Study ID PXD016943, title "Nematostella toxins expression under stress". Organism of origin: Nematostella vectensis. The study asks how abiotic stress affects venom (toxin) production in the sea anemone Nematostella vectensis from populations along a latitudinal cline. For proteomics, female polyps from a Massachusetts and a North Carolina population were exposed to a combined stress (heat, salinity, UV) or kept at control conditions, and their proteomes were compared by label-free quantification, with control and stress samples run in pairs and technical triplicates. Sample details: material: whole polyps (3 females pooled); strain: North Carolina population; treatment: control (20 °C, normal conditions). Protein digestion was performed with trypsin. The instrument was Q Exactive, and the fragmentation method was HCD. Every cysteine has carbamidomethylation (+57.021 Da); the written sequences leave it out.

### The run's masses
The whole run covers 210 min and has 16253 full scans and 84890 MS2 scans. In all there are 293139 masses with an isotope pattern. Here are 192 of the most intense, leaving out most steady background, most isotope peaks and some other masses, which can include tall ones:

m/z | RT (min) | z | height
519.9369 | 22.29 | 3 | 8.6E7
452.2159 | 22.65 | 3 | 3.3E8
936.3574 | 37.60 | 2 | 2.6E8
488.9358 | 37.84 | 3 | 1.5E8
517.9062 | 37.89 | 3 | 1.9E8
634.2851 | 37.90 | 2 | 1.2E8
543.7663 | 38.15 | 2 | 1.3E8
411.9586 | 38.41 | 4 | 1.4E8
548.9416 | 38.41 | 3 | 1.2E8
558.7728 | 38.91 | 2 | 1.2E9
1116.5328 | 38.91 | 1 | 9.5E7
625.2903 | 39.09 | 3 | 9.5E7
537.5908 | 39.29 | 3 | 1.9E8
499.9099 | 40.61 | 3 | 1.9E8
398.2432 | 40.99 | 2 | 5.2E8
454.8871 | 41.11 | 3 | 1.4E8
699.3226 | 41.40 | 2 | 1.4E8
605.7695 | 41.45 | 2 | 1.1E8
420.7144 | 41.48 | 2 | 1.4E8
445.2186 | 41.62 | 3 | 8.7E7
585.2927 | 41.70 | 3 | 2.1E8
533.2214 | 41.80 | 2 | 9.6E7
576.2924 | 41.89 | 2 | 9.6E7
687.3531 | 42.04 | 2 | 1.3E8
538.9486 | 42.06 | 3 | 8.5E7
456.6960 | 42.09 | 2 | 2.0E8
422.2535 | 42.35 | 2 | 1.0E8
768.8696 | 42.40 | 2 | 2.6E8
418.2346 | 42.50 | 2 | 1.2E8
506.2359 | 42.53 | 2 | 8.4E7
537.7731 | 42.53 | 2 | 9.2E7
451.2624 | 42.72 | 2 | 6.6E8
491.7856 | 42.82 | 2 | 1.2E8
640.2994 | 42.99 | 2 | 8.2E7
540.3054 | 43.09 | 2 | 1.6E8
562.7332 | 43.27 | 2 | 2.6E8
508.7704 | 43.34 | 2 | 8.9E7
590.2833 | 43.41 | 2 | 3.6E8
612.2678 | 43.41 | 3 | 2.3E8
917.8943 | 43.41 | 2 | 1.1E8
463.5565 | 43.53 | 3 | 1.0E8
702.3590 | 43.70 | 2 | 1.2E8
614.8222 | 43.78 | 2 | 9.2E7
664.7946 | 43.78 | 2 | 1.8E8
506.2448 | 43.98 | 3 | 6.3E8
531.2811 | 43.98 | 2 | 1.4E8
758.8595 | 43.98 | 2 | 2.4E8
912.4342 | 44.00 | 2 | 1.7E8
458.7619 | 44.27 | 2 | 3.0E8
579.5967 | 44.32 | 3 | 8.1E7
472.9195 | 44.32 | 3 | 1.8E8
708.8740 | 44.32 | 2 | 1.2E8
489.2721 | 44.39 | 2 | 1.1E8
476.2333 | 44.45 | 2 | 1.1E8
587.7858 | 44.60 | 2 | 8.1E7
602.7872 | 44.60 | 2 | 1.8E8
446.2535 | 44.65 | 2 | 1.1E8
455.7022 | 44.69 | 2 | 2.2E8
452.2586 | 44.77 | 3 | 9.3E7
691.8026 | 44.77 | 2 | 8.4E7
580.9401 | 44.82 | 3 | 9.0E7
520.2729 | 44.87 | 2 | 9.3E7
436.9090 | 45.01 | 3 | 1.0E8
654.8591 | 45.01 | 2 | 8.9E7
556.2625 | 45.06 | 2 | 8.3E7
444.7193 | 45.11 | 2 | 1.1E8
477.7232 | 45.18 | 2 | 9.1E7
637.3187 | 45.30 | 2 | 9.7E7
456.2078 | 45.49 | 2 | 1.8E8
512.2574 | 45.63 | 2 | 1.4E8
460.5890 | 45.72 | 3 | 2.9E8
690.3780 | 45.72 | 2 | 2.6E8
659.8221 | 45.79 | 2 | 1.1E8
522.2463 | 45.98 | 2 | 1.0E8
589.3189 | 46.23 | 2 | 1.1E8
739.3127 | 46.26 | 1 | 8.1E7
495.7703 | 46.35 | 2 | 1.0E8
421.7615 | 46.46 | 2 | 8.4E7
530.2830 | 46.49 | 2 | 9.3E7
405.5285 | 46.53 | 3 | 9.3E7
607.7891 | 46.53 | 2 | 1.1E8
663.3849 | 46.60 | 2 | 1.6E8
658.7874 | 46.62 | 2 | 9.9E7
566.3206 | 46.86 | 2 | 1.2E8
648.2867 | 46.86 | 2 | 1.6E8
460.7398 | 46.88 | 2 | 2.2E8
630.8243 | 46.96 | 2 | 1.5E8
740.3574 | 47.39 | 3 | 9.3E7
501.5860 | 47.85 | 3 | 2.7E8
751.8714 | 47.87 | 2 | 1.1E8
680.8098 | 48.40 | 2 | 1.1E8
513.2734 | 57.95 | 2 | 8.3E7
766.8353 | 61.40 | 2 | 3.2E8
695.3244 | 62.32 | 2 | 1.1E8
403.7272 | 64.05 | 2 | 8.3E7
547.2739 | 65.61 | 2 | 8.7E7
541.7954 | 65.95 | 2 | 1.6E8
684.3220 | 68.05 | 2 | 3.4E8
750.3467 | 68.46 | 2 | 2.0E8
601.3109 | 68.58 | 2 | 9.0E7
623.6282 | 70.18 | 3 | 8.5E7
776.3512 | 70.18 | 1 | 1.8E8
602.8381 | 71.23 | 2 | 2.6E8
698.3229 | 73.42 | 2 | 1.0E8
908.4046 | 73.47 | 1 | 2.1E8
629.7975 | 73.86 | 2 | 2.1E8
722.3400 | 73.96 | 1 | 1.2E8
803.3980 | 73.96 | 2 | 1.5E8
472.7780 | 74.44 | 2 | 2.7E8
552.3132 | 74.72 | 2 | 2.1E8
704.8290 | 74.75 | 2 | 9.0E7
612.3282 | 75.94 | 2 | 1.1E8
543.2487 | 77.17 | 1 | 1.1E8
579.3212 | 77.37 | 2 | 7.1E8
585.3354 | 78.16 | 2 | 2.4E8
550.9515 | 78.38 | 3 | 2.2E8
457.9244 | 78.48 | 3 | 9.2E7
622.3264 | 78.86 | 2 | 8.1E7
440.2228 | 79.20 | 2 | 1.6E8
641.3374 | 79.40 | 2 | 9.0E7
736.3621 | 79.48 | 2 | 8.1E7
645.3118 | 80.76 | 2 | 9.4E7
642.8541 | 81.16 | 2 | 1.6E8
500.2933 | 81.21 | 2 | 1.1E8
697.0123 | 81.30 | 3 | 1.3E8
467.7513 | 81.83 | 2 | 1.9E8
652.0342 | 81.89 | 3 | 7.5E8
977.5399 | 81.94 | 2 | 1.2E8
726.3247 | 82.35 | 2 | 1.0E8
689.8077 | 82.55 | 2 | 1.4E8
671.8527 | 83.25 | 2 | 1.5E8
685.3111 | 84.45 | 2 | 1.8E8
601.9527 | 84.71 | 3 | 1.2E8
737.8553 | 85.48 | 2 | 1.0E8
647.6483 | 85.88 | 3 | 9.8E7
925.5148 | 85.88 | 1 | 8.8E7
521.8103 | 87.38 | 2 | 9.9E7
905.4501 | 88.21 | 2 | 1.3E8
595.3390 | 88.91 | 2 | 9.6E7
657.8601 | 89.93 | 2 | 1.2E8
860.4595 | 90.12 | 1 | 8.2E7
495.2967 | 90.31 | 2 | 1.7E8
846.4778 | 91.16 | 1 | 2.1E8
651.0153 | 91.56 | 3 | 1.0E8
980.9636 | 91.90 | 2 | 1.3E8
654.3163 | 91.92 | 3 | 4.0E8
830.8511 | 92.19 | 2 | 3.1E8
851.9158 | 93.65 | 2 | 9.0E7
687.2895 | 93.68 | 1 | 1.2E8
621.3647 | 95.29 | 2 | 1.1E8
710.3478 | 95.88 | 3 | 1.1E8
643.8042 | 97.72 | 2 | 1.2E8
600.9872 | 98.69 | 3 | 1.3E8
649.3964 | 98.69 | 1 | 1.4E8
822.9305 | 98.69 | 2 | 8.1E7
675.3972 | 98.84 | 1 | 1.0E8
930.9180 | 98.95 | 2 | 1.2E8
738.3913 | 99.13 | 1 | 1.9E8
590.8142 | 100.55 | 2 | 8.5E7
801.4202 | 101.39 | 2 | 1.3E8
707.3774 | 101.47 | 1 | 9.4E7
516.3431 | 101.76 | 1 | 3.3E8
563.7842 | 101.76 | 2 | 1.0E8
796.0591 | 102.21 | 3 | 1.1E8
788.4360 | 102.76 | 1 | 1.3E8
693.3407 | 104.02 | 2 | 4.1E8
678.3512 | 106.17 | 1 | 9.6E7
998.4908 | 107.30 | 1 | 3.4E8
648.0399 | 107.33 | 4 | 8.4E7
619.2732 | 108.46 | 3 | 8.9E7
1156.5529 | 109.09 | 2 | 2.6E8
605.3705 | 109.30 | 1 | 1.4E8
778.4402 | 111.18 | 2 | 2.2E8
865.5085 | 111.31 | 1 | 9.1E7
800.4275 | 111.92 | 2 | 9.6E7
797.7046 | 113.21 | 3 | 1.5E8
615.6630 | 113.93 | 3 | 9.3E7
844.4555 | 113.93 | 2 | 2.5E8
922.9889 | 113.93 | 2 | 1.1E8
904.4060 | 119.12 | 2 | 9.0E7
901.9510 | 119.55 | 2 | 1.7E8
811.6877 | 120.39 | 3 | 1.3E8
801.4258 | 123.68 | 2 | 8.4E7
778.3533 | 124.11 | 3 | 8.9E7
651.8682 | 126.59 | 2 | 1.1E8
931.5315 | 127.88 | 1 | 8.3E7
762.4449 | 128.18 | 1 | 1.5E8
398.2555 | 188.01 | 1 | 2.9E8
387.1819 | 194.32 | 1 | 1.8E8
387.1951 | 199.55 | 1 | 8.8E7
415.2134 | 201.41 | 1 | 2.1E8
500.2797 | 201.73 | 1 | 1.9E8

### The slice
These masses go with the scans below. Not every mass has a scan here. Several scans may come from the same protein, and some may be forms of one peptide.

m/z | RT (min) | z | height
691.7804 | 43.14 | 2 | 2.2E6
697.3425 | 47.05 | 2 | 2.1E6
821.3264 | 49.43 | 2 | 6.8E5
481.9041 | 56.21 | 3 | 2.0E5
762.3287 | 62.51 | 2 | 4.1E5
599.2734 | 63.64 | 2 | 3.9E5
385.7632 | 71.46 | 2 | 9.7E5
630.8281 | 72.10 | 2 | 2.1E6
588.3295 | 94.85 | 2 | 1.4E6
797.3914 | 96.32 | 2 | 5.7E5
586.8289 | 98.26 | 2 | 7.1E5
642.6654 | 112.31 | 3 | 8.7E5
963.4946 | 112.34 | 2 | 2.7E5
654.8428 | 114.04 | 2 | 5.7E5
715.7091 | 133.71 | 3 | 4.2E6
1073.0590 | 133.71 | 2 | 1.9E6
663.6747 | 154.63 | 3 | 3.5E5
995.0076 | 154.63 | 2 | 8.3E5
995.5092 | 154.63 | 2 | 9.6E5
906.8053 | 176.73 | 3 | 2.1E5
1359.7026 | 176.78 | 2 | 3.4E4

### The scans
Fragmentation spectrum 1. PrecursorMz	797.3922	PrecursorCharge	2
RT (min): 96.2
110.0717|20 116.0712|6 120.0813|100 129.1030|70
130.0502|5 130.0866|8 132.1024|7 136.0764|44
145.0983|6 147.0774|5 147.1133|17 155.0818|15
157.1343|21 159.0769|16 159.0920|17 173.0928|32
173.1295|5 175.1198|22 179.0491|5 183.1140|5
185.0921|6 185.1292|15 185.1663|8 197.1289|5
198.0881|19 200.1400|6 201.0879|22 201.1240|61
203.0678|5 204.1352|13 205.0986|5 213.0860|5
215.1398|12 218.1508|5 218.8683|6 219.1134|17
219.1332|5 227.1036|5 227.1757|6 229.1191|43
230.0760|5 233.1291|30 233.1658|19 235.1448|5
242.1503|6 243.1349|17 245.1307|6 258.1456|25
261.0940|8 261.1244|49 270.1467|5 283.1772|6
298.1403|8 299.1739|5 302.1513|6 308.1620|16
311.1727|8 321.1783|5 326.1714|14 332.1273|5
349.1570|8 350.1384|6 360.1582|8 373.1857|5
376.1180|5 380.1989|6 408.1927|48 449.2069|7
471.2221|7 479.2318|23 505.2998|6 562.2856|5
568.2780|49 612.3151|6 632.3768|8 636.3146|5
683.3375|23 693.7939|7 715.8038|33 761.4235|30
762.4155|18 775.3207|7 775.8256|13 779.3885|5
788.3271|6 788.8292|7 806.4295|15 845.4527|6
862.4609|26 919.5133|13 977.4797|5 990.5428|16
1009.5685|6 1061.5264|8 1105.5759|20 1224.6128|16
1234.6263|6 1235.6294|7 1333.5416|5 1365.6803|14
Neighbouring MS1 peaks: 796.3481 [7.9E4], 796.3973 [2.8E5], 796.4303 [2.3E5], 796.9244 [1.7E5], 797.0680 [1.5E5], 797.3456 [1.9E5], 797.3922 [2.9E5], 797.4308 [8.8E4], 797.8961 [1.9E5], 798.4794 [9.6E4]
Top hit: DIMEDAIEDKLSSK (99%)
Protein: Syntaxin binding protein 1 (NEMVEDRAFT_v1g98056, A7RYS1)
Ion assignments: 129.1030 (y1-H2O), 130.0866 (y1-NH3), 147.1133 (y1), 201.1240 (a2), 229.1191 (b2), 321.1783 (y3), 360.1582 (b3), 683.3375 (y12++), 806.4295 (y7), 919.5133 (y8), 990.5428 (y9), 1105.5759 (y10), 1234.6263 (y11), 1235.6294 (y11 iso1)

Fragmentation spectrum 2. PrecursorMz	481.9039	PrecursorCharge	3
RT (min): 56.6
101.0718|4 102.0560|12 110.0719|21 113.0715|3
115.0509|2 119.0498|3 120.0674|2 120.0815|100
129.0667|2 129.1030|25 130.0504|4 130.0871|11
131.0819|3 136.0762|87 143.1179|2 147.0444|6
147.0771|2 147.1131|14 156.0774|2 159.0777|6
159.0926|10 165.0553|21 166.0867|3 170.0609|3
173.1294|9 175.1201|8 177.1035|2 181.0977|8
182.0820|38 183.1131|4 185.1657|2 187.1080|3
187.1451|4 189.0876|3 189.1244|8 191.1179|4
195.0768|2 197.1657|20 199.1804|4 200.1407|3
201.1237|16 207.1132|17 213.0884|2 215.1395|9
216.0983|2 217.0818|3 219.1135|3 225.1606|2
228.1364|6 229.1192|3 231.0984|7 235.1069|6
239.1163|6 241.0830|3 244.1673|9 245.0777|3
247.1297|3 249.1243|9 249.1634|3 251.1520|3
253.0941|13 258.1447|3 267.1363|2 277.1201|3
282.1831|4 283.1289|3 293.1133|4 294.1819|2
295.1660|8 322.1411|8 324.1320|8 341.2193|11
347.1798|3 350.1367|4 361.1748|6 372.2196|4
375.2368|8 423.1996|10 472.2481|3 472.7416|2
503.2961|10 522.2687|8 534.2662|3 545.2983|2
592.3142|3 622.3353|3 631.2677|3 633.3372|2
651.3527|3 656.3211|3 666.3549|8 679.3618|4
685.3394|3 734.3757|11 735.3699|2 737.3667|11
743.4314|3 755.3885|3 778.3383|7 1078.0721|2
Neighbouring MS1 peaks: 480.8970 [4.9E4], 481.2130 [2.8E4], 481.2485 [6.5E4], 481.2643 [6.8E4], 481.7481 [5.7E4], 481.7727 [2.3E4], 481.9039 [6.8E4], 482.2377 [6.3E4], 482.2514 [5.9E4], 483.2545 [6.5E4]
Top hit: ERDETFYQLSR (30%) / anything else (70%)
Protein: Syntaxin binding protein 1 (NEMVEDRAFT_v1g98056, A7RYS1), if the peptide is right
Ion assignments: 101.0718 (imm(Q)), 102.0560 (a1), 120.0815 (imm(F)), 136.0762 (imm(Y)), 175.1201 (y1), 375.2368 (y3), 503.2961 (y4), 522.2687 (y8++), 631.2677 (b5), 666.3549 (y5), 778.3383 (b6)

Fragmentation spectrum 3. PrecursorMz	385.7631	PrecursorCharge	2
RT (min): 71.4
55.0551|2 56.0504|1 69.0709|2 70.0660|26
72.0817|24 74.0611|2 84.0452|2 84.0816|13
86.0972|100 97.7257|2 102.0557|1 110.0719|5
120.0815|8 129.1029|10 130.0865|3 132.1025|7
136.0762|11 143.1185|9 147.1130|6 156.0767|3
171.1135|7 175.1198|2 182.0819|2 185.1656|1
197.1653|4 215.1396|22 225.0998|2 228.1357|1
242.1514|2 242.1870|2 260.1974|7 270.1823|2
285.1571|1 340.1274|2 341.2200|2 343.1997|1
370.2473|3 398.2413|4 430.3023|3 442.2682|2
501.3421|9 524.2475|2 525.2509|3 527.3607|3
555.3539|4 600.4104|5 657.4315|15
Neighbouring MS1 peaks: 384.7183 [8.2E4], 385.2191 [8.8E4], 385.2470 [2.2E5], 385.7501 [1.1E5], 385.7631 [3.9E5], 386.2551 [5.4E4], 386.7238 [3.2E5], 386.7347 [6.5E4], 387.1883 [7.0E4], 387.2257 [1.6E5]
Top hit: LGVAGIIK (99%)
Protein: Allantoate amidinohydrolase (NEMVEDRAFT_v1g235970, A7SUH3)
Ion assignments: 72.0817 (imm(V)), 84.0816 (imm(K-NH3)), 86.0972 (imm(L/I)), 129.1029 (y1-H2O), 130.0865 (y1-NH3), 143.1185 (a2), 147.1130 (y1), 171.1135 (b2), 228.1357 (internal-GVA), 242.1514 (internal-AGI), 242.1870 (a3), 260.1974 (y2), 270.1823 (b3), 285.1571 (internal-GVAG), 341.2200 (b4), 370.2473 (a5), 398.2413 (b5), 430.3023 (y4), 501.3421 (y5), 600.4104 (y6), 657.4315 (y7)

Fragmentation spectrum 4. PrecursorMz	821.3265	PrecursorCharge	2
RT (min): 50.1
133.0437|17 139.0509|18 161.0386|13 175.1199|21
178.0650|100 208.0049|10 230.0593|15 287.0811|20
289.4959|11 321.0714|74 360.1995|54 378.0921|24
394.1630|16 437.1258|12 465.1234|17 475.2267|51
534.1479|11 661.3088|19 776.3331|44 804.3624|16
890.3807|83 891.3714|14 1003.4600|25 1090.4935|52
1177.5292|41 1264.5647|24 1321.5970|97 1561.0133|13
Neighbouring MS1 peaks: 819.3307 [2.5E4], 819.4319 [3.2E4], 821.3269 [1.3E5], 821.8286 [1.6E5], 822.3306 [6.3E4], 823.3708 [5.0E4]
Top hit: CCGSSSINDWDANR (99%)
Protein: Tetraspanin (NEMVEDRAFT_v1g106390, A7S6C1)
Ion assignments: 133.0437 (a1), 175.1199 (y1), 321.0714 (b2), 360.1995 (y3), 378.0921 (b3), 437.1258 (a4), 465.1234 (b4), 475.2267 (y4), 534.1479 (b5-H2O), 661.3088 (y5), 776.3331 (y6), 890.3807 (y7), 1003.4600 (y8), 1090.4935 (y9), 1177.5292 (y10), 1264.5647 (y11), 1321.5970 (y12)

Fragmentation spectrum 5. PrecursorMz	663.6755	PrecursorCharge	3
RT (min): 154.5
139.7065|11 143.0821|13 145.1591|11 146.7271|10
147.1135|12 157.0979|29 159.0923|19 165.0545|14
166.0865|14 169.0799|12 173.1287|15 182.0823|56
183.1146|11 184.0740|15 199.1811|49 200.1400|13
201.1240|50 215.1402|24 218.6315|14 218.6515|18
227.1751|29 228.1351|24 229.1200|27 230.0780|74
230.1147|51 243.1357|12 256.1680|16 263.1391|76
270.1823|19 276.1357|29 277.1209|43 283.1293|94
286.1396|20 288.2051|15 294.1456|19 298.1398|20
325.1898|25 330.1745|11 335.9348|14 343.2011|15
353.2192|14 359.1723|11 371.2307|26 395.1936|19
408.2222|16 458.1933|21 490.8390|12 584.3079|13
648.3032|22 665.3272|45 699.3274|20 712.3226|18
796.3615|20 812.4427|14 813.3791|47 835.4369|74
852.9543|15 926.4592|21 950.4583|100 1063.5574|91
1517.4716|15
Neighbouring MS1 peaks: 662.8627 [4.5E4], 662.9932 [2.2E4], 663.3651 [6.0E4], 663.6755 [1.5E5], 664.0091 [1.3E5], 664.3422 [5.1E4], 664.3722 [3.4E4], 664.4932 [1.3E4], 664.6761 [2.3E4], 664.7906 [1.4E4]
Top hit: DNLDLQNIIDGIQENFK (99%)
Protein: Tetraspanin (NEMVEDRAFT_v1g106390, A7S6C1)
Ion assignments: 147.1135 (y1), 230.0780 (b2), 286.1396 (internal-IDG), 408.2222 (y3), 458.1933 (b4), 648.3032 (y5-NH3), 665.3272 (y5), 699.3274 (b6), 796.3615 (b7-NH3), 813.3791 (b7), 835.4369 (y7), 926.4592 (b8), 950.4583 (y8), 1063.5574 (y9)

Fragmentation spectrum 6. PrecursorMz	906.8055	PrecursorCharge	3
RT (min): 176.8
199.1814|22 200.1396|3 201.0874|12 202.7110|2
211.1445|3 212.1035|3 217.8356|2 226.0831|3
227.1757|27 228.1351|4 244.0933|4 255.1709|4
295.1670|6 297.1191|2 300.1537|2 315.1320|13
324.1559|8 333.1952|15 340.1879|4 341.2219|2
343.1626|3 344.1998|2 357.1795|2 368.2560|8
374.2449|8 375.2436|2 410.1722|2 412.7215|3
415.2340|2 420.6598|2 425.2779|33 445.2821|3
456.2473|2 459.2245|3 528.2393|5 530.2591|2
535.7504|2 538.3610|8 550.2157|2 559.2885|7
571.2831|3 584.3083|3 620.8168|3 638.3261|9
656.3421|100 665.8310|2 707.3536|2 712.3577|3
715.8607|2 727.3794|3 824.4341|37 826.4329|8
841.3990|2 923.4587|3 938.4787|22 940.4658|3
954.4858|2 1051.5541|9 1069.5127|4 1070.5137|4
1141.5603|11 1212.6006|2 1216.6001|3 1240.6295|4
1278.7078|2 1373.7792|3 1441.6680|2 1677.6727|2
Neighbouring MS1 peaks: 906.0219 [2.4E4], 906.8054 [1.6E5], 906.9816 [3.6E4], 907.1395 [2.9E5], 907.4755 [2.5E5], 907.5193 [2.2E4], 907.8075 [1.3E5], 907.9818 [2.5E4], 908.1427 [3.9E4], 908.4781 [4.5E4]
Top hit: ILFATDDFFAVAENLLNPAPPEWK (99%)
Protein: Allantoate amidinohydrolase (NEMVEDRAFT_v1g235970, A7SUH3)
Ion assignments: 199.1814 (a2), 200.1396 (internal-NL-CO), 201.0874 (internal-AE), 212.1035 (internal-NP), 226.0831 (internal-EN-H2O), 227.1757 (b2), 228.1351 (internal-NL), 244.0933 (internal-EN), 297.1191 (internal-AEN-H2O), 300.1537 (internal-VAE), 315.1320 (internal-AEN), 324.1559 (internal-PPE), 333.1952 (y2), 341.2219 (internal-NLL), 357.1795 (internal-ENL), 374.2449 (b3), 410.1722 (internal-DFF), 412.7215 (y7++), 445.2821 (b4), 559.2885 (y4), 638.3261 (y5-H2O), 656.3421 (y5), 727.3794 (y6), 824.4341 (y7), 923.4587 (b8), 938.4787 (y8), 1051.5541 (y9), 1070.5137 (b9), 1141.5603 (b10), 1240.6295 (b11)

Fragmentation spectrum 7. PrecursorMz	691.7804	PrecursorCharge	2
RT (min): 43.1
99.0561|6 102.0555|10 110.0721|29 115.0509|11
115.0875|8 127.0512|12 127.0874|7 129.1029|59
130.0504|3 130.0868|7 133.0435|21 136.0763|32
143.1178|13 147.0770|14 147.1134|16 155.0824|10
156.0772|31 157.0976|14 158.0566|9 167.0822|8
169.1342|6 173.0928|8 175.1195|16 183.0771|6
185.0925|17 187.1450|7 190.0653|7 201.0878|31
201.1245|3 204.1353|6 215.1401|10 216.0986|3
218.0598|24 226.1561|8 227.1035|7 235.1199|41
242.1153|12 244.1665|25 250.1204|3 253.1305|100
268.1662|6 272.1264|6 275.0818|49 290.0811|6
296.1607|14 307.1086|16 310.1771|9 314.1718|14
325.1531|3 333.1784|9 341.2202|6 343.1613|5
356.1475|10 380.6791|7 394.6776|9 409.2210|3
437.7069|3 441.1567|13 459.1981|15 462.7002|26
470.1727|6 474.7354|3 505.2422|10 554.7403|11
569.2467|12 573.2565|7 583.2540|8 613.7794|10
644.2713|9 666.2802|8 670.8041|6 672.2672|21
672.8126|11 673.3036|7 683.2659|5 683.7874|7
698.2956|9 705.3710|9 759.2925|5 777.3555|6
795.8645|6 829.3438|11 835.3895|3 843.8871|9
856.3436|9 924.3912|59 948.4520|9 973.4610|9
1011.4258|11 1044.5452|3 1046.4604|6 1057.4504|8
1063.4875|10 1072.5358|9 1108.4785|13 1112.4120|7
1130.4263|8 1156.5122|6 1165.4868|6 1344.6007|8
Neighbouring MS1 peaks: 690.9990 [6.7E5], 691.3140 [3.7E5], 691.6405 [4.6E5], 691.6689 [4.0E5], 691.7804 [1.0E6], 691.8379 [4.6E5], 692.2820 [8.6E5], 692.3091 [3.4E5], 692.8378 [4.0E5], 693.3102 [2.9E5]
Top hit: CGGPSPEECGVPH (99%)
Protein: Tetraspanin (NEMVEDRAFT_v1g106390, A7S6C1)
Ion assignments: 102.0555 (imm(E)), 110.0721 (imm(H)), 133.0435 (a1), 156.0772 (y1), 190.0653 (a2), 218.0598 (b2), 235.1199 (y2-H2O), 242.1153 (internal-GPS), 253.1305 (y2), 275.0818 (b3), 356.1475 (internal-PEE), 409.2210 (y4), 441.1567 (b5-H2O), 462.7002 (y8++), 554.7403 (y10++), 569.2467 (y5), 583.2540 (y11++), 672.2672 (internal-PEECGV), 683.2659 (precursor-NH3++), 698.2956 (y6), 924.3912 (y8), 1011.4258 (y9), 1108.4785 (y10), 1112.4120 (b11-H2O), 1130.4263 (b11), 1165.4868 (y11)

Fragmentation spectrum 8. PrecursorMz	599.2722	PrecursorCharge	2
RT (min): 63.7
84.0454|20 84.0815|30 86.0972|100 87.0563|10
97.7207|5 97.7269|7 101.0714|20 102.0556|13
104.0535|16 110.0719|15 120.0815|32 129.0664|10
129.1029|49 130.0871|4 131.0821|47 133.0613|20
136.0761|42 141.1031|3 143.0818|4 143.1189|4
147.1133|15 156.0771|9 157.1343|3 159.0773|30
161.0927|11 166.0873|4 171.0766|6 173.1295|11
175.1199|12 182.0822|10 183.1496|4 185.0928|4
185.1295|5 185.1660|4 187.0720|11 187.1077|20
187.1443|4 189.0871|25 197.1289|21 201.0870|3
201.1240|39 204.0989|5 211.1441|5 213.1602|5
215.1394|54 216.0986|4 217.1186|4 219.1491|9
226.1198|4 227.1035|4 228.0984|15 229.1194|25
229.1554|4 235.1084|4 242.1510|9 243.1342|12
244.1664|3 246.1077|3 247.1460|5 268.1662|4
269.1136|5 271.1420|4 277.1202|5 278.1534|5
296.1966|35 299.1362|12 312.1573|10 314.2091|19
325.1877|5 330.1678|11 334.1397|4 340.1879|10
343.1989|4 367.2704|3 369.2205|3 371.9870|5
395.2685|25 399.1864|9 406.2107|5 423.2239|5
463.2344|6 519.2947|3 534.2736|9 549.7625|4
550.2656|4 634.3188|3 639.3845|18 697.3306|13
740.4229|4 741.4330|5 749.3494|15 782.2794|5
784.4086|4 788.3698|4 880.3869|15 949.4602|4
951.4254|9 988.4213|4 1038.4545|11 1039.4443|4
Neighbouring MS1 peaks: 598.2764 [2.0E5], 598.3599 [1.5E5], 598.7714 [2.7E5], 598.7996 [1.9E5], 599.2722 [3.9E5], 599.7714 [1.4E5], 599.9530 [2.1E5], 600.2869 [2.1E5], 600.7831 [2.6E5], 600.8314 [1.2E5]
Top hit: SASAMDDLQMK isolated at M+1 (99%)
Protein: Uncharacterized protein (NEMVEDRAFT_v1g134994, A7SW91)
Ion assignments: 84.0454 (imm(Q-NH3)), 84.0815 (imm(K-NH3)), 86.0972 (imm(L/I)), 101.0714 (imm(Q)), 104.0535 (imm(M)), 129.1029 (y1-H2O), 130.0871 (y1-NH3), 131.0821 (a2), 147.1133 (y1), 159.0773 (b2), 228.0984 (b3-H2O), 246.1077 (b3), 278.1534 (y2), 299.1362 (b4-H2O), 406.2107 (y3), 519.2947 (y4), 634.3188 (y5), 749.3494 (y6), 880.3869 (y7), 951.4254 (y8), 1038.4545 (y9)

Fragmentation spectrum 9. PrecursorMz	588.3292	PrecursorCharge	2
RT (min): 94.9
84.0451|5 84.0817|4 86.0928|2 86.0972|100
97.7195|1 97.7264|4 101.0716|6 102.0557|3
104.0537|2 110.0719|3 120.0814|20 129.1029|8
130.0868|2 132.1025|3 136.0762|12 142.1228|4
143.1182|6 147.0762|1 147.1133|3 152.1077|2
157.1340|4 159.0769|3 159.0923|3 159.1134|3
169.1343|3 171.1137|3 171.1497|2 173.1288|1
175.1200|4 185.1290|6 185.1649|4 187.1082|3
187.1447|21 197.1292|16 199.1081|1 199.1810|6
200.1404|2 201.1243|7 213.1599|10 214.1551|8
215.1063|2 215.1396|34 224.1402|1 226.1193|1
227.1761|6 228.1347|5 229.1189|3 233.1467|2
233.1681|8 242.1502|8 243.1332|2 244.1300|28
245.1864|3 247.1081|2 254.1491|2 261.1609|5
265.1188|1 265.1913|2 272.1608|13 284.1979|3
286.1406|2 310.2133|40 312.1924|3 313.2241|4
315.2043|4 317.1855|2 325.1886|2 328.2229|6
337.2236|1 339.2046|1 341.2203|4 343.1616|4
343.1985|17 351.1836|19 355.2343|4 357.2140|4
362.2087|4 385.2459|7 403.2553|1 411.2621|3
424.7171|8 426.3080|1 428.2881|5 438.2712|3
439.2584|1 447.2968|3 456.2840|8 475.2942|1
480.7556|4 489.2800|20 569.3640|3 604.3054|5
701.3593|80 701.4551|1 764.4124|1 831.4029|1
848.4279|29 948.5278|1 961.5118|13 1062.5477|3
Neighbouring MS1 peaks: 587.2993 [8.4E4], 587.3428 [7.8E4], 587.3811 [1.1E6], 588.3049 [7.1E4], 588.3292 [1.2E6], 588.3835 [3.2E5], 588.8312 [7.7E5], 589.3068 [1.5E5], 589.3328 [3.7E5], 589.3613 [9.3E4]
Top hit: LTIFPDGGISR (99%)
Protein: Allantoate amidinohydrolase (NEMVEDRAFT_v1g235970, A7SUH3)
Ion assignments: 86.0972 (imm(L/I)), 120.0814 (imm(F)), 143.1182 (internal-GI-CO), 171.1137 (internal-GI), 173.1288 (internal-IS-CO), 175.1200 (y1), 187.1447 (a2), 197.1292 (b2-H2O), 201.1243 (internal-IS), 215.1396 (b2), 228.1347 (internal-GGI), 261.1609 (internal-IF), 310.2133 (b3-H2O), 328.2229 (b3), 343.1616 (internal-DGGI), 351.1836 (y7++), 362.2087 (internal-TIF), 424.7171 (y8++), 447.2968 (a4), 475.2942 (b4), 489.2800 (y5), 604.3054 (y6), 701.3593 (y7), 831.4029 (y8-NH3), 848.4279 (y8), 961.5118 (y9)

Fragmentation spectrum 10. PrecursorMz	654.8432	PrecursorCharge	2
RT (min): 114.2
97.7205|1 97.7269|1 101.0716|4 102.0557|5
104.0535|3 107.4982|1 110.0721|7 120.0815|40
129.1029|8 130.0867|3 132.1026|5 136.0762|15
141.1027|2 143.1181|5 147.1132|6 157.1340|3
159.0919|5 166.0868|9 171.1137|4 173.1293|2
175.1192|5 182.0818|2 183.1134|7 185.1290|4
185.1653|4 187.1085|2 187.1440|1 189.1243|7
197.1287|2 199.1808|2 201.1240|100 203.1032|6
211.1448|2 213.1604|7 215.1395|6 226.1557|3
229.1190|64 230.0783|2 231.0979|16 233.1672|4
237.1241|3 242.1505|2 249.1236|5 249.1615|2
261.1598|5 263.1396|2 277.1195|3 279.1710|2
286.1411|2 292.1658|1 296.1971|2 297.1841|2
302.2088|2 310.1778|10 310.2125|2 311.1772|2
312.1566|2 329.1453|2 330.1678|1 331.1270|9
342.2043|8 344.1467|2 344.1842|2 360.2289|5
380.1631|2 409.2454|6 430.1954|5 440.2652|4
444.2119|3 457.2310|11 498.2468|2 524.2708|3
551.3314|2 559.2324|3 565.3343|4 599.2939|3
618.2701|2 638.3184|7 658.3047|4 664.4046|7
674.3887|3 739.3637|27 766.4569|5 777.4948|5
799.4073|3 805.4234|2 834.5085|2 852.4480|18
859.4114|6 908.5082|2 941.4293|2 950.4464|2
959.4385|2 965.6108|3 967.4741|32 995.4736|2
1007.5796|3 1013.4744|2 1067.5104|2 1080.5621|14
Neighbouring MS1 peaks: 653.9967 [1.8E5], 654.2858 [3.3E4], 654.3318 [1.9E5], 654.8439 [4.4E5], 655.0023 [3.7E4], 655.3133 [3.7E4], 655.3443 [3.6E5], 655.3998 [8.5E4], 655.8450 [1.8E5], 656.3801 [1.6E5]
Top hit: DLLDITNDVYK (99%)
Protein: Syntaxin binding protein 1 (NEMVEDRAFT_v1g98056, A7RYS1)
Ion assignments: 129.1029 (y1-H2O), 130.0867 (y1-NH3), 136.0762 (imm(Y)), 147.1132 (y1), 187.1440 (internal-IT-CO), 197.1287 (internal-IT-H2O), 201.1240 (a2), 215.1395 (internal-IT), 229.1190 (b2), 230.0783 (internal-ND), 263.1396 (internal-VY), 292.1658 (y2-H2O), 310.1778 (y2), 312.1566 (internal-DIT-H2O), 329.1453 (internal-NDV), 330.1678 (internal-DIT), 331.1270 (internal-TND), 342.2043 (b3), 409.2454 (y3), 430.1954 (internal-TNDV), 444.2119 (internal-DITN), 457.2310 (b4), 524.2708 (y4), 638.3184 (y5), 739.3637 (y6), 852.4480 (y7), 950.4464 (y8-NH3), 967.4741 (y8), 1080.5621 (y9)

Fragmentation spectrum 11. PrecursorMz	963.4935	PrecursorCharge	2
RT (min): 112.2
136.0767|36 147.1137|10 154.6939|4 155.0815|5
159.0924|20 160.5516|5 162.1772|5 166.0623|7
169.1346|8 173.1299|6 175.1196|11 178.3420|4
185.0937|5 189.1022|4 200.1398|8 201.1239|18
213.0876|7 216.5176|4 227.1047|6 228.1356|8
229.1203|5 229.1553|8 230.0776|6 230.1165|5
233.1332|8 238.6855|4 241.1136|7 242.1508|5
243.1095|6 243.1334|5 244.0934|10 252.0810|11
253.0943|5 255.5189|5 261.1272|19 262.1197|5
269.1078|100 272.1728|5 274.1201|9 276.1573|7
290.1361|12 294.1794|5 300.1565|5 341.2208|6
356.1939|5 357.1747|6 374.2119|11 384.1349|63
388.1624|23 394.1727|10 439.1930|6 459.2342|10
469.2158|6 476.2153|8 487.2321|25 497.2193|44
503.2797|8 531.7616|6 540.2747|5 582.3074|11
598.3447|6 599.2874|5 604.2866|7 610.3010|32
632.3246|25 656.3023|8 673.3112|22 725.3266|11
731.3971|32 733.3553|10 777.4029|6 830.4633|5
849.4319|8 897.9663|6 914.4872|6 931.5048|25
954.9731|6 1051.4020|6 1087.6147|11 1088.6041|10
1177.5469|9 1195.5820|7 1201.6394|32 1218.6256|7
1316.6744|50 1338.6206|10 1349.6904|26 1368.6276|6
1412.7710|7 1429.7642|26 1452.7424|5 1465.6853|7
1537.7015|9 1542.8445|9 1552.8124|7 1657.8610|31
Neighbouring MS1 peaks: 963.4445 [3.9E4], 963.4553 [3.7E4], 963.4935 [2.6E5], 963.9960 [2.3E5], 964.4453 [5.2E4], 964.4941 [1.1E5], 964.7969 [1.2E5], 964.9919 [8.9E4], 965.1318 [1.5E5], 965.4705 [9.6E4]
Top hit: MHDLIDNGVTVVENLEK (99%)
Protein: Syntaxin binding protein 1 (NEMVEDRAFT_v1g98056, A7RYS1)
Ion assignments: 147.1137 (y1), 173.1299 (internal-VT-CO), 200.1398 (internal-NL-CO), 201.1239 (internal-VT), 228.1356 (internal-NL), 229.1203 (internal-DL), 230.0776 (internal-DN), 241.1136 (a2), 243.1334 (internal-LE), 244.0934 (internal-EN), 253.0943 (internal-HD), 269.1078 (b2), 276.1573 (y2), 384.1349 (b3), 497.2193 (b4), 503.2797 (y4), 582.3074 (a5), 610.3010 (b5), 632.3246 (y5), 725.3266 (b6), 731.3971 (y6), 830.4633 (y7), 897.9663 (y16++), 914.4872 (y8-NH3), 931.5048 (y8), 954.9731 (precursor-NH3++), 1087.6147 (y10), 1177.5469 (b11-H2O), 1195.5820 (b11), 1201.6394 (y11), 1316.6744 (y12), 1429.7642 (y13), 1542.8445 (y14), 1657.8610 (y15)

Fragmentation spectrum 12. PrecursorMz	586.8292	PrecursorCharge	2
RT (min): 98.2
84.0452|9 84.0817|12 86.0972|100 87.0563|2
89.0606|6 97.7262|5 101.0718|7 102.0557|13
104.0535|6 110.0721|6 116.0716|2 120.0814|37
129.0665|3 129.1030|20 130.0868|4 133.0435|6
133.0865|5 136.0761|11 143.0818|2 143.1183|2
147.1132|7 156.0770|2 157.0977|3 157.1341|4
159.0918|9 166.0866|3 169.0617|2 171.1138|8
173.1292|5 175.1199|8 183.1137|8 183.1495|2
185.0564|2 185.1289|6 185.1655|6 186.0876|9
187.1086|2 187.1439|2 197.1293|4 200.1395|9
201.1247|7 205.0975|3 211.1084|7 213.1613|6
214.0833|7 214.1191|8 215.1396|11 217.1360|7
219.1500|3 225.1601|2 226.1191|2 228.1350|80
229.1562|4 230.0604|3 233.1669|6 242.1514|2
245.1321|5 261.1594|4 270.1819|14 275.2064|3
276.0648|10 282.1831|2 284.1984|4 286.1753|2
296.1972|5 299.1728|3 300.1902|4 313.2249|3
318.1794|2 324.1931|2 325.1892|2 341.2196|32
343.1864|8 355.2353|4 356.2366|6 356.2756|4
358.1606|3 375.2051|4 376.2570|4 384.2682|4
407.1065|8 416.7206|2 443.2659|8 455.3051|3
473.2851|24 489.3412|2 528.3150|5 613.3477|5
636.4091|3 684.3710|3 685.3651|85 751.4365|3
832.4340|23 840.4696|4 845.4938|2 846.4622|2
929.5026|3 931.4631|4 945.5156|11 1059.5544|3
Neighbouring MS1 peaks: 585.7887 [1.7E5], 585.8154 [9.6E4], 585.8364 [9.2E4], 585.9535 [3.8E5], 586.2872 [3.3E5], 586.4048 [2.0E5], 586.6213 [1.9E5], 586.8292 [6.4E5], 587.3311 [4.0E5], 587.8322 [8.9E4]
Top hit: LNLFPDGGIAR (99%)
Protein: Allantoate amidinohydrolase (NEMVEDRAFT_v1g235970, A7SUH3)
Ion assignments: 86.0972 (imm(L/I)), 87.0563 (imm(N)), 120.0814 (imm(F)), 143.1183 (internal-GI-CO), 157.1341 (internal-IA-CO), 171.1138 (internal-GI), 175.1199 (y1), 185.1289 (internal-IA), 200.1395 (a2), 211.1084 (b2-NH3), 228.1350 (b2), 233.1669 (internal-LF-CO), 242.1514 (internal-GIA), 261.1594 (internal-LF), 299.1728 (internal-GGIA), 313.2249 (a3), 324.1931 (b3-NH3), 341.2196 (b3), 343.1864 (y7++), 375.2051 (internal-NLF), 416.7206 (y8++), 473.2851 (y5), 685.3651 (y7), 832.4340 (y8), 945.5156 (y9), 1059.5544 (y10)
Likely co-fragmented peptide: CDMIVGAEEDFLTKK, 3+, precursor 585.95. Ions: 147.1132 (y1), 275.2064 (y2), 276.0648 (b2), 376.2570 (y3), 407.1065 (b3), 489.3412 (y4), 636.4091 (y5), 751.4365 (y6)

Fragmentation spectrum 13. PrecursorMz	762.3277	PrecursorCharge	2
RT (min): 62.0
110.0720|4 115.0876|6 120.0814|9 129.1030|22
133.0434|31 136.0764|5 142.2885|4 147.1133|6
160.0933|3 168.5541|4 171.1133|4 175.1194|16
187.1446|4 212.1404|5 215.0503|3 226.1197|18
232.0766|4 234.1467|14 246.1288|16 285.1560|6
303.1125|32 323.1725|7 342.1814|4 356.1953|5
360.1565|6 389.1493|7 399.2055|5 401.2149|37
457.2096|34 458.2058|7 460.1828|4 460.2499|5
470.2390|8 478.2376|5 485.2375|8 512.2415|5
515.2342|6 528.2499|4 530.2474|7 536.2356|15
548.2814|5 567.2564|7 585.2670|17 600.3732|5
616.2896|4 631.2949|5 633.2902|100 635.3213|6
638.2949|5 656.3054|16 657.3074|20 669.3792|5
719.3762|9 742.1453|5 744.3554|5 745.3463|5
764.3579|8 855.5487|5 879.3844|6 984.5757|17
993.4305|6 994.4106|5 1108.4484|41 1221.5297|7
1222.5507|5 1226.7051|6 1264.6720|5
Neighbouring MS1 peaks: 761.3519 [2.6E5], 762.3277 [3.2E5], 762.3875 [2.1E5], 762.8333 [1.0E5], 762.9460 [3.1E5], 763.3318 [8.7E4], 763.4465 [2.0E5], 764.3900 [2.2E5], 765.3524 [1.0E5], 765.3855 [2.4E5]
Top hit: AACLDNDESFPER (99%)
Protein: Allantoate amidinohydrolase (NEMVEDRAFT_v1g235970, A7SUH3)
Ion assignments: 115.0876 (a2), 120.0814 (imm(F)), 133.0434 (imm(C(cam))), 175.1194 (y1), 303.1125 (b3), 389.1493 (internal-CLD), 401.2149 (y3), 460.1828 (internal-ACLD), 548.2814 (y4), 635.3213 (y5), 764.3579 (y6), 879.3844 (y7), 993.4305 (y8), 1108.4484 (y9), 1221.5297 (y10)

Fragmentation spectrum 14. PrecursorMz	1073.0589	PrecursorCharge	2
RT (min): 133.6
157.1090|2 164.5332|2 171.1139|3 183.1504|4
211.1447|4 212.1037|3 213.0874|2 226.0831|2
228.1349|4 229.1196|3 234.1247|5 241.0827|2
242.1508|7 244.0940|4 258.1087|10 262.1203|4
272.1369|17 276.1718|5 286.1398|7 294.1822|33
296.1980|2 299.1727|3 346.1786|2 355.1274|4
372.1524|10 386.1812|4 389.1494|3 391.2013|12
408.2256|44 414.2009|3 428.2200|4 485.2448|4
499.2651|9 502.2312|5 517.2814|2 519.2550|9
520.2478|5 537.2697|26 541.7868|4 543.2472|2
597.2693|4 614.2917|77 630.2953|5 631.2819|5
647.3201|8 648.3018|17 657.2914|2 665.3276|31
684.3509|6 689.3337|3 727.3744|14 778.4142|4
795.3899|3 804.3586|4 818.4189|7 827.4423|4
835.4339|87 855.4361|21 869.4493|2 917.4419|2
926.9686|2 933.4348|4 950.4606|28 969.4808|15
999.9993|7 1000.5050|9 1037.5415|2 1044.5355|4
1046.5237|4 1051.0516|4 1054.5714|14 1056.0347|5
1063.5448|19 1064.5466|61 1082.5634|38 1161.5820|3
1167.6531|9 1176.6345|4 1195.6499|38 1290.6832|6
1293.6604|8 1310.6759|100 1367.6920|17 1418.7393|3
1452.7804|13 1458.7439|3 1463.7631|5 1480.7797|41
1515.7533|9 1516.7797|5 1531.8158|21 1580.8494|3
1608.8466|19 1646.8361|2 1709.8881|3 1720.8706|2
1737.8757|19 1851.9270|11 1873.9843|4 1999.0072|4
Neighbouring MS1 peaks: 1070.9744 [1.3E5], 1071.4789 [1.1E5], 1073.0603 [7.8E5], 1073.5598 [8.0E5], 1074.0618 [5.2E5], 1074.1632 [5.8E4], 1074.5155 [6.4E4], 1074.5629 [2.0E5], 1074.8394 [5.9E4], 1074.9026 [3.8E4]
Relative to scan 5, this peptide measures about 156.10 Da heavier. The peaks in common include that scan's y3, y5, y7, y8 and y9. Shifted by that mass: that scan's b2 to 386.1812 (b3 here), b4 to 614.2917 (b5 here), b6 to 855.4361 (b7 here), b7 to 969.4808 (b8 here), b8 to 1082.5634 (b9 here).
Top hit: RDNLDLQNIIDGIQENFK (99%)
Protein: Tetraspanin (NEMVEDRAFT_v1g106390, A7S6C1)
Ion assignments: 171.1139 (internal-GI), 226.0831 (internal-EN-H2O), 228.1349 (internal-NL), 229.1196 (internal-LD), 234.1247 (internal-NF-CO), 242.1508 (internal-LQ), 244.0940 (internal-EN), 258.1087 (internal-QE), 262.1203 (internal-NF), 272.1369 (b2), 276.1718 (y2-H2O), 286.1398 (internal-IDG), 294.1822 (y2), 299.1727 (internal-GIQ), 372.1524 (internal-QEN), 386.1812 (b3), 391.2013 (y3-NH3), 408.2256 (y3), 414.2009 (internal-DGIQ), 499.2651 (b4), 519.2550 (y4-H2O), 520.2478 (y4-NH3), 537.2697 (y4), 541.7868 (b9++), 597.2693 (b5-NH3), 614.2917 (b5), 647.3201 (y5-H2O), 648.3018 (y5-NH3), 665.3276 (y5), 684.3509 (b12++), 727.3744 (b6), 778.4142 (y6), 827.4423 (a7), 835.4339 (y7), 855.4361 (b7), 869.4493 (b15++), 933.4348 (y8-NH3), 950.4606 (y8), 969.4808 (b8), 999.9993 (b17++), 1000.5050 (b17++ iso1), 1046.5237 (y9-NH3), 1054.5714 (a9), 1063.5448 (y9), 1064.5466 (precursor-NH3++), 1082.5634 (b9), 1167.6531 (a10), 1176.6345 (y10), 1195.6499 (b10), 1290.6832 (y11), 1293.6604 (b11-NH3), 1310.6759 (b11), 1367.6920 (b12), 1418.7393 (y12), 1452.7804 (a13), 1463.7631 (b13-NH3), 1480.7797 (b13), 1531.8158 (y13), 1580.8494 (a14), 1608.8466 (b14), 1646.8361 (y14), 1709.8881 (a15), 1720.8706 (b15-NH3), 1737.8757 (b15), 1851.9270 (b16), 1873.9843 (y16), 1999.0072 (b17)

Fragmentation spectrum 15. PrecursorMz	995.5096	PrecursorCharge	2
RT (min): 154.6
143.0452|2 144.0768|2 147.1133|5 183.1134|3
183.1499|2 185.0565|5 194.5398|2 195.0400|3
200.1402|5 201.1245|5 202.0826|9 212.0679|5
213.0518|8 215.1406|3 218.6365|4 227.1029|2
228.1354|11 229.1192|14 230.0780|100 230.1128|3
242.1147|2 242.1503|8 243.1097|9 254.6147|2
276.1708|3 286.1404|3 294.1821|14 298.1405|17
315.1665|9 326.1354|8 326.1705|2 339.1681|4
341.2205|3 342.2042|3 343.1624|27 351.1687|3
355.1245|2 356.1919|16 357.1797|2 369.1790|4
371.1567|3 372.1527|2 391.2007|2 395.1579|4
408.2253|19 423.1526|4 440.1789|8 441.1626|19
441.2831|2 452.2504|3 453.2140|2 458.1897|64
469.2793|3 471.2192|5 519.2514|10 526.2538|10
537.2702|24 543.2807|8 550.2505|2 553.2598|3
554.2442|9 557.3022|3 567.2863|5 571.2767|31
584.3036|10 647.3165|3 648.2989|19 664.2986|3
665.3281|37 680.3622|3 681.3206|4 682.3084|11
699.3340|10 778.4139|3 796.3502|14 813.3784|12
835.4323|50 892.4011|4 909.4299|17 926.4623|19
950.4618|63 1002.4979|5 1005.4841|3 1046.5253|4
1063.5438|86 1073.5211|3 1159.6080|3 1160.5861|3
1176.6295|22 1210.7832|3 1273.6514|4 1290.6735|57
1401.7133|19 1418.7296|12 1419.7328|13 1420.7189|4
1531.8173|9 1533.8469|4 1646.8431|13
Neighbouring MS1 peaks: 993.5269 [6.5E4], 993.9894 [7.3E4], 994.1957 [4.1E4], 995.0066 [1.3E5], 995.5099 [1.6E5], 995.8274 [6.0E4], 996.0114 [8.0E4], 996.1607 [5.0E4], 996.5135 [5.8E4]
Top hit: DNLDLQNIIDGIQENFK isolated at M+1 (99%)
Protein: Tetraspanin (NEMVEDRAFT_v1g106390, A7S6C1)
Ion assignments: 147.1133 (y1), 200.1402 (internal-NL-CO), 201.1245 (internal-LD-CO), 202.0826 (a2), 212.0679 (b2-H2O), 213.0518 (b2-NH3), 228.1354 (internal-NL), 229.1192 (internal-LD), 230.0780 (b2), 242.1503 (internal-LQ), 243.1097 (internal-QN), 276.1708 (y2-H2O), 286.1404 (internal-IDG), 294.1821 (y2), 315.1665 (a3), 326.1354 (b3-NH3), 341.2205 (internal-NII), 342.2042 (internal-LDL), 343.1624 (b3), 356.1919 (internal-LQN), 357.1797 (internal-DLQ), 372.1527 (internal-QEN), 391.2007 (y3-NH3), 408.2253 (y3), 440.1789 (b4-H2O), 441.1626 (b4-NH3), 458.1897 (b4), 469.2793 (internal-LQNI), 471.2192 (internal-DLQN), 537.2702 (y4), 543.2807 (a5), 553.2598 (b5-H2O), 554.2442 (b5-NH3), 571.2767 (b5), 647.3165 (y5-H2O), 648.2989 (y5-NH3), 665.3281 (y5), 681.3206 (b6-H2O), 682.3084 (b6-NH3), 699.3340 (b6), 778.4139 (y6), 796.3502 (b7-NH3), 813.3784 (b7), 835.4323 (y7), 909.4299 (b8-NH3), 926.4623 (b8), 950.4618 (y8), 1046.5253 (y9-NH3), 1063.5438 (y9), 1159.6080 (y10-NH3), 1176.6295 (y10), 1273.6514 (y11-NH3), 1290.6735 (y11), 1401.7133 (y12-NH3), 1418.7296 (y12), 1419.7328 (y12 iso1), 1531.8173 (y13), 1646.8431 (y14)

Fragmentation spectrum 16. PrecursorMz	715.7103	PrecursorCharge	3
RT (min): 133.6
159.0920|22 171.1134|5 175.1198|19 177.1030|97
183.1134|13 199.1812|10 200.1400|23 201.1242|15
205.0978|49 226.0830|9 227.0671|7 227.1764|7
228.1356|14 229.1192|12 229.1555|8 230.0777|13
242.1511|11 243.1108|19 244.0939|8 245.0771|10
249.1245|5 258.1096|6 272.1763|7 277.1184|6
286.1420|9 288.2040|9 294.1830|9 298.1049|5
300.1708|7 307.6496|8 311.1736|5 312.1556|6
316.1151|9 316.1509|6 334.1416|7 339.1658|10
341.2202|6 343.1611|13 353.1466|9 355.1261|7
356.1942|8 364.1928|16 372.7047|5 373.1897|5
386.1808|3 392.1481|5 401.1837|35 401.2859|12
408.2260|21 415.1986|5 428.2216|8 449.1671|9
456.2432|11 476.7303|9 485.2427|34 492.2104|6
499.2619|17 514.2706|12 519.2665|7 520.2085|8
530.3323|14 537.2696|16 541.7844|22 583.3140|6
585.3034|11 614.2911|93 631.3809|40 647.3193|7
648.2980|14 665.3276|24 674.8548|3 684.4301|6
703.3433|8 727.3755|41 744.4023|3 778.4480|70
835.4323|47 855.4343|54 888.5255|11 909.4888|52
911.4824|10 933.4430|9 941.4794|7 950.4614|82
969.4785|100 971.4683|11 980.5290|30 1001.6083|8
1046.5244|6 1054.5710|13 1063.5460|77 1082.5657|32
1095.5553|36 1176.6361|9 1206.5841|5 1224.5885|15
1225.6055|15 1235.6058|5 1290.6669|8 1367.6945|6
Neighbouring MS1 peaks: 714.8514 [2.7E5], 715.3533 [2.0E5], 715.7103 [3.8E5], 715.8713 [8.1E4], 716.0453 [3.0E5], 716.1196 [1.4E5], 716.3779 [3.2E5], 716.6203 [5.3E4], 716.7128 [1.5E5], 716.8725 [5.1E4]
The same neutral mass as scan 14, at another charge and at about the same time. Shared peaks include that scan's y3, y4, y5, y7, y8, y9, y10 and y11.
Top hit: RDNLDLQNIIDGIQENFK (99%)
Protein: Tetraspanin (NEMVEDRAFT_v1g106390, A7S6C1)
Ion assignments: 171.1134 (internal-GI), 199.1812 (internal-II-CO), 200.1400 (internal-NL-CO), 201.1242 (internal-LD-CO), 226.0830 (internal-EN-H2O), 227.1764 (internal-II), 228.1356 (internal-NL), 229.1192 (internal-LD), 230.0777 (internal-DN), 242.1511 (internal-LQ), 243.1108 (internal-QN), 244.0939 (internal-EN), 258.1096 (internal-QE), 286.1420 (internal-IDG), 294.1830 (y2), 307.6496 (b5++), 341.2202 (internal-NII), 343.1611 (internal-DNL), 356.1942 (internal-LQN), 364.1928 (b6++), 386.1808 (b3), 408.2260 (y3), 428.2216 (b7++), 476.7303 (b8-NH3++), 485.2427 (b8++), 499.2619 (b4), 537.2696 (y4), 541.7844 (b9++), 614.2911 (b5), 647.3193 (y5-H2O), 648.2980 (y5-NH3), 665.3276 (y5), 727.3755 (b6), 835.4323 (y7), 855.4343 (b7), 933.4430 (y8-NH3), 941.4794 (a8), 950.4614 (y8), 969.4785 (b8), 1046.5244 (y9-NH3), 1054.5710 (a9), 1063.5460 (y9), 1082.5657 (b9), 1176.6361 (y10), 1290.6669 (y11), 1367.6945 (b12)

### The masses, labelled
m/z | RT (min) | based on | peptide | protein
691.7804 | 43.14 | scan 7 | CGGPSPEECGVPH | Tetraspanin (A7S6C1)
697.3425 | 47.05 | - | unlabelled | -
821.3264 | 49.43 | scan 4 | CCGSSSINDWDANR | Tetraspanin (A7S6C1)
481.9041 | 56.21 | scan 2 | ERDETFYQLSR (only a guess) | Syntaxin binding protein 1 (A7RYS1), if the peptide is right
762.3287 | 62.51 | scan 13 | AACLDNDESFPER | Allantoate amidinohydrolase (A7SUH3)
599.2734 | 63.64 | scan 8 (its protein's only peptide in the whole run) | SASAMDDLQMK isolated at M+1 | Uncharacterized protein (A7SW91) (rests on one peptide)
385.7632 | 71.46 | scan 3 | LGVAGIIK | Allantoate amidinohydrolase (A7SUH3)
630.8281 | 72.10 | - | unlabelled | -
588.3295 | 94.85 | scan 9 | LTIFPDGGISR | Allantoate amidinohydrolase (A7SUH3)
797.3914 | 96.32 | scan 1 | DIMEDAIEDKLSSK | Syntaxin binding protein 1 (A7RYS1)
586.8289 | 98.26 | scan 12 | LNLFPDGGIAR | Allantoate amidinohydrolase (A7SUH3)
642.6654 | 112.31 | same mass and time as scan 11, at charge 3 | MHDLIDNGVTVVENLEK | Syntaxin binding protein 1 (A7RYS1)
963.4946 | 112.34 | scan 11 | MHDLIDNGVTVVENLEK | Syntaxin binding protein 1 (A7RYS1)
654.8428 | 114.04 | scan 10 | DLLDITNDVYK | Syntaxin binding protein 1 (A7RYS1)
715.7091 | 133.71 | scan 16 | RDNLDLQNIIDGIQENFK | Tetraspanin (A7S6C1)
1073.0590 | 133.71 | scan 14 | RDNLDLQNIIDGIQENFK | Tetraspanin (A7S6C1)
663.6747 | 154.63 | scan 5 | DNLDLQNIIDGIQENFK | Tetraspanin (A7S6C1)
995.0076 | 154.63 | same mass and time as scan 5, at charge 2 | DNLDLQNIIDGIQENFK | Tetraspanin (A7S6C1)
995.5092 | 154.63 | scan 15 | DNLDLQNIIDGIQENFK isolated at M+1 | Tetraspanin (A7S6C1)
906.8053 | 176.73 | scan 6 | ILFATDDFFAVAENLLNPAPPEWK | Allantoate amidinohydrolase (A7SUH3)
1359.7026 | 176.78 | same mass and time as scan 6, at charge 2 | ILFATDDFFAVAENLLNPAPPEWK | Allantoate amidinohydrolase (A7SUH3)

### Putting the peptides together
- Scans 1, 10 and 11: 3 peptides of Syntaxin binding protein 1 (NEMVEDRAFT_v1g98056, A7RYS1). These scans cover residues 17-33, 224-234 and 456-469 of its 545 residues. Scan 2 may belong here too.
- Scans 3, 6, 9, 12 and 13: 5 peptides of Allantoate amidinohydrolase (NEMVEDRAFT_v1g235970, A7SUH3). These scans cover residues 36-59, 90-97, 118-130, 188-198 and 370-380 of its 403 residues.
- Scans 4, 5, 7, 14, 15 and 16: 4 peptides of Tetraspanin (NEMVEDRAFT_v1g106390, A7S6C1). These scans cover residues 132-163 and 167-179 of its 255 residues.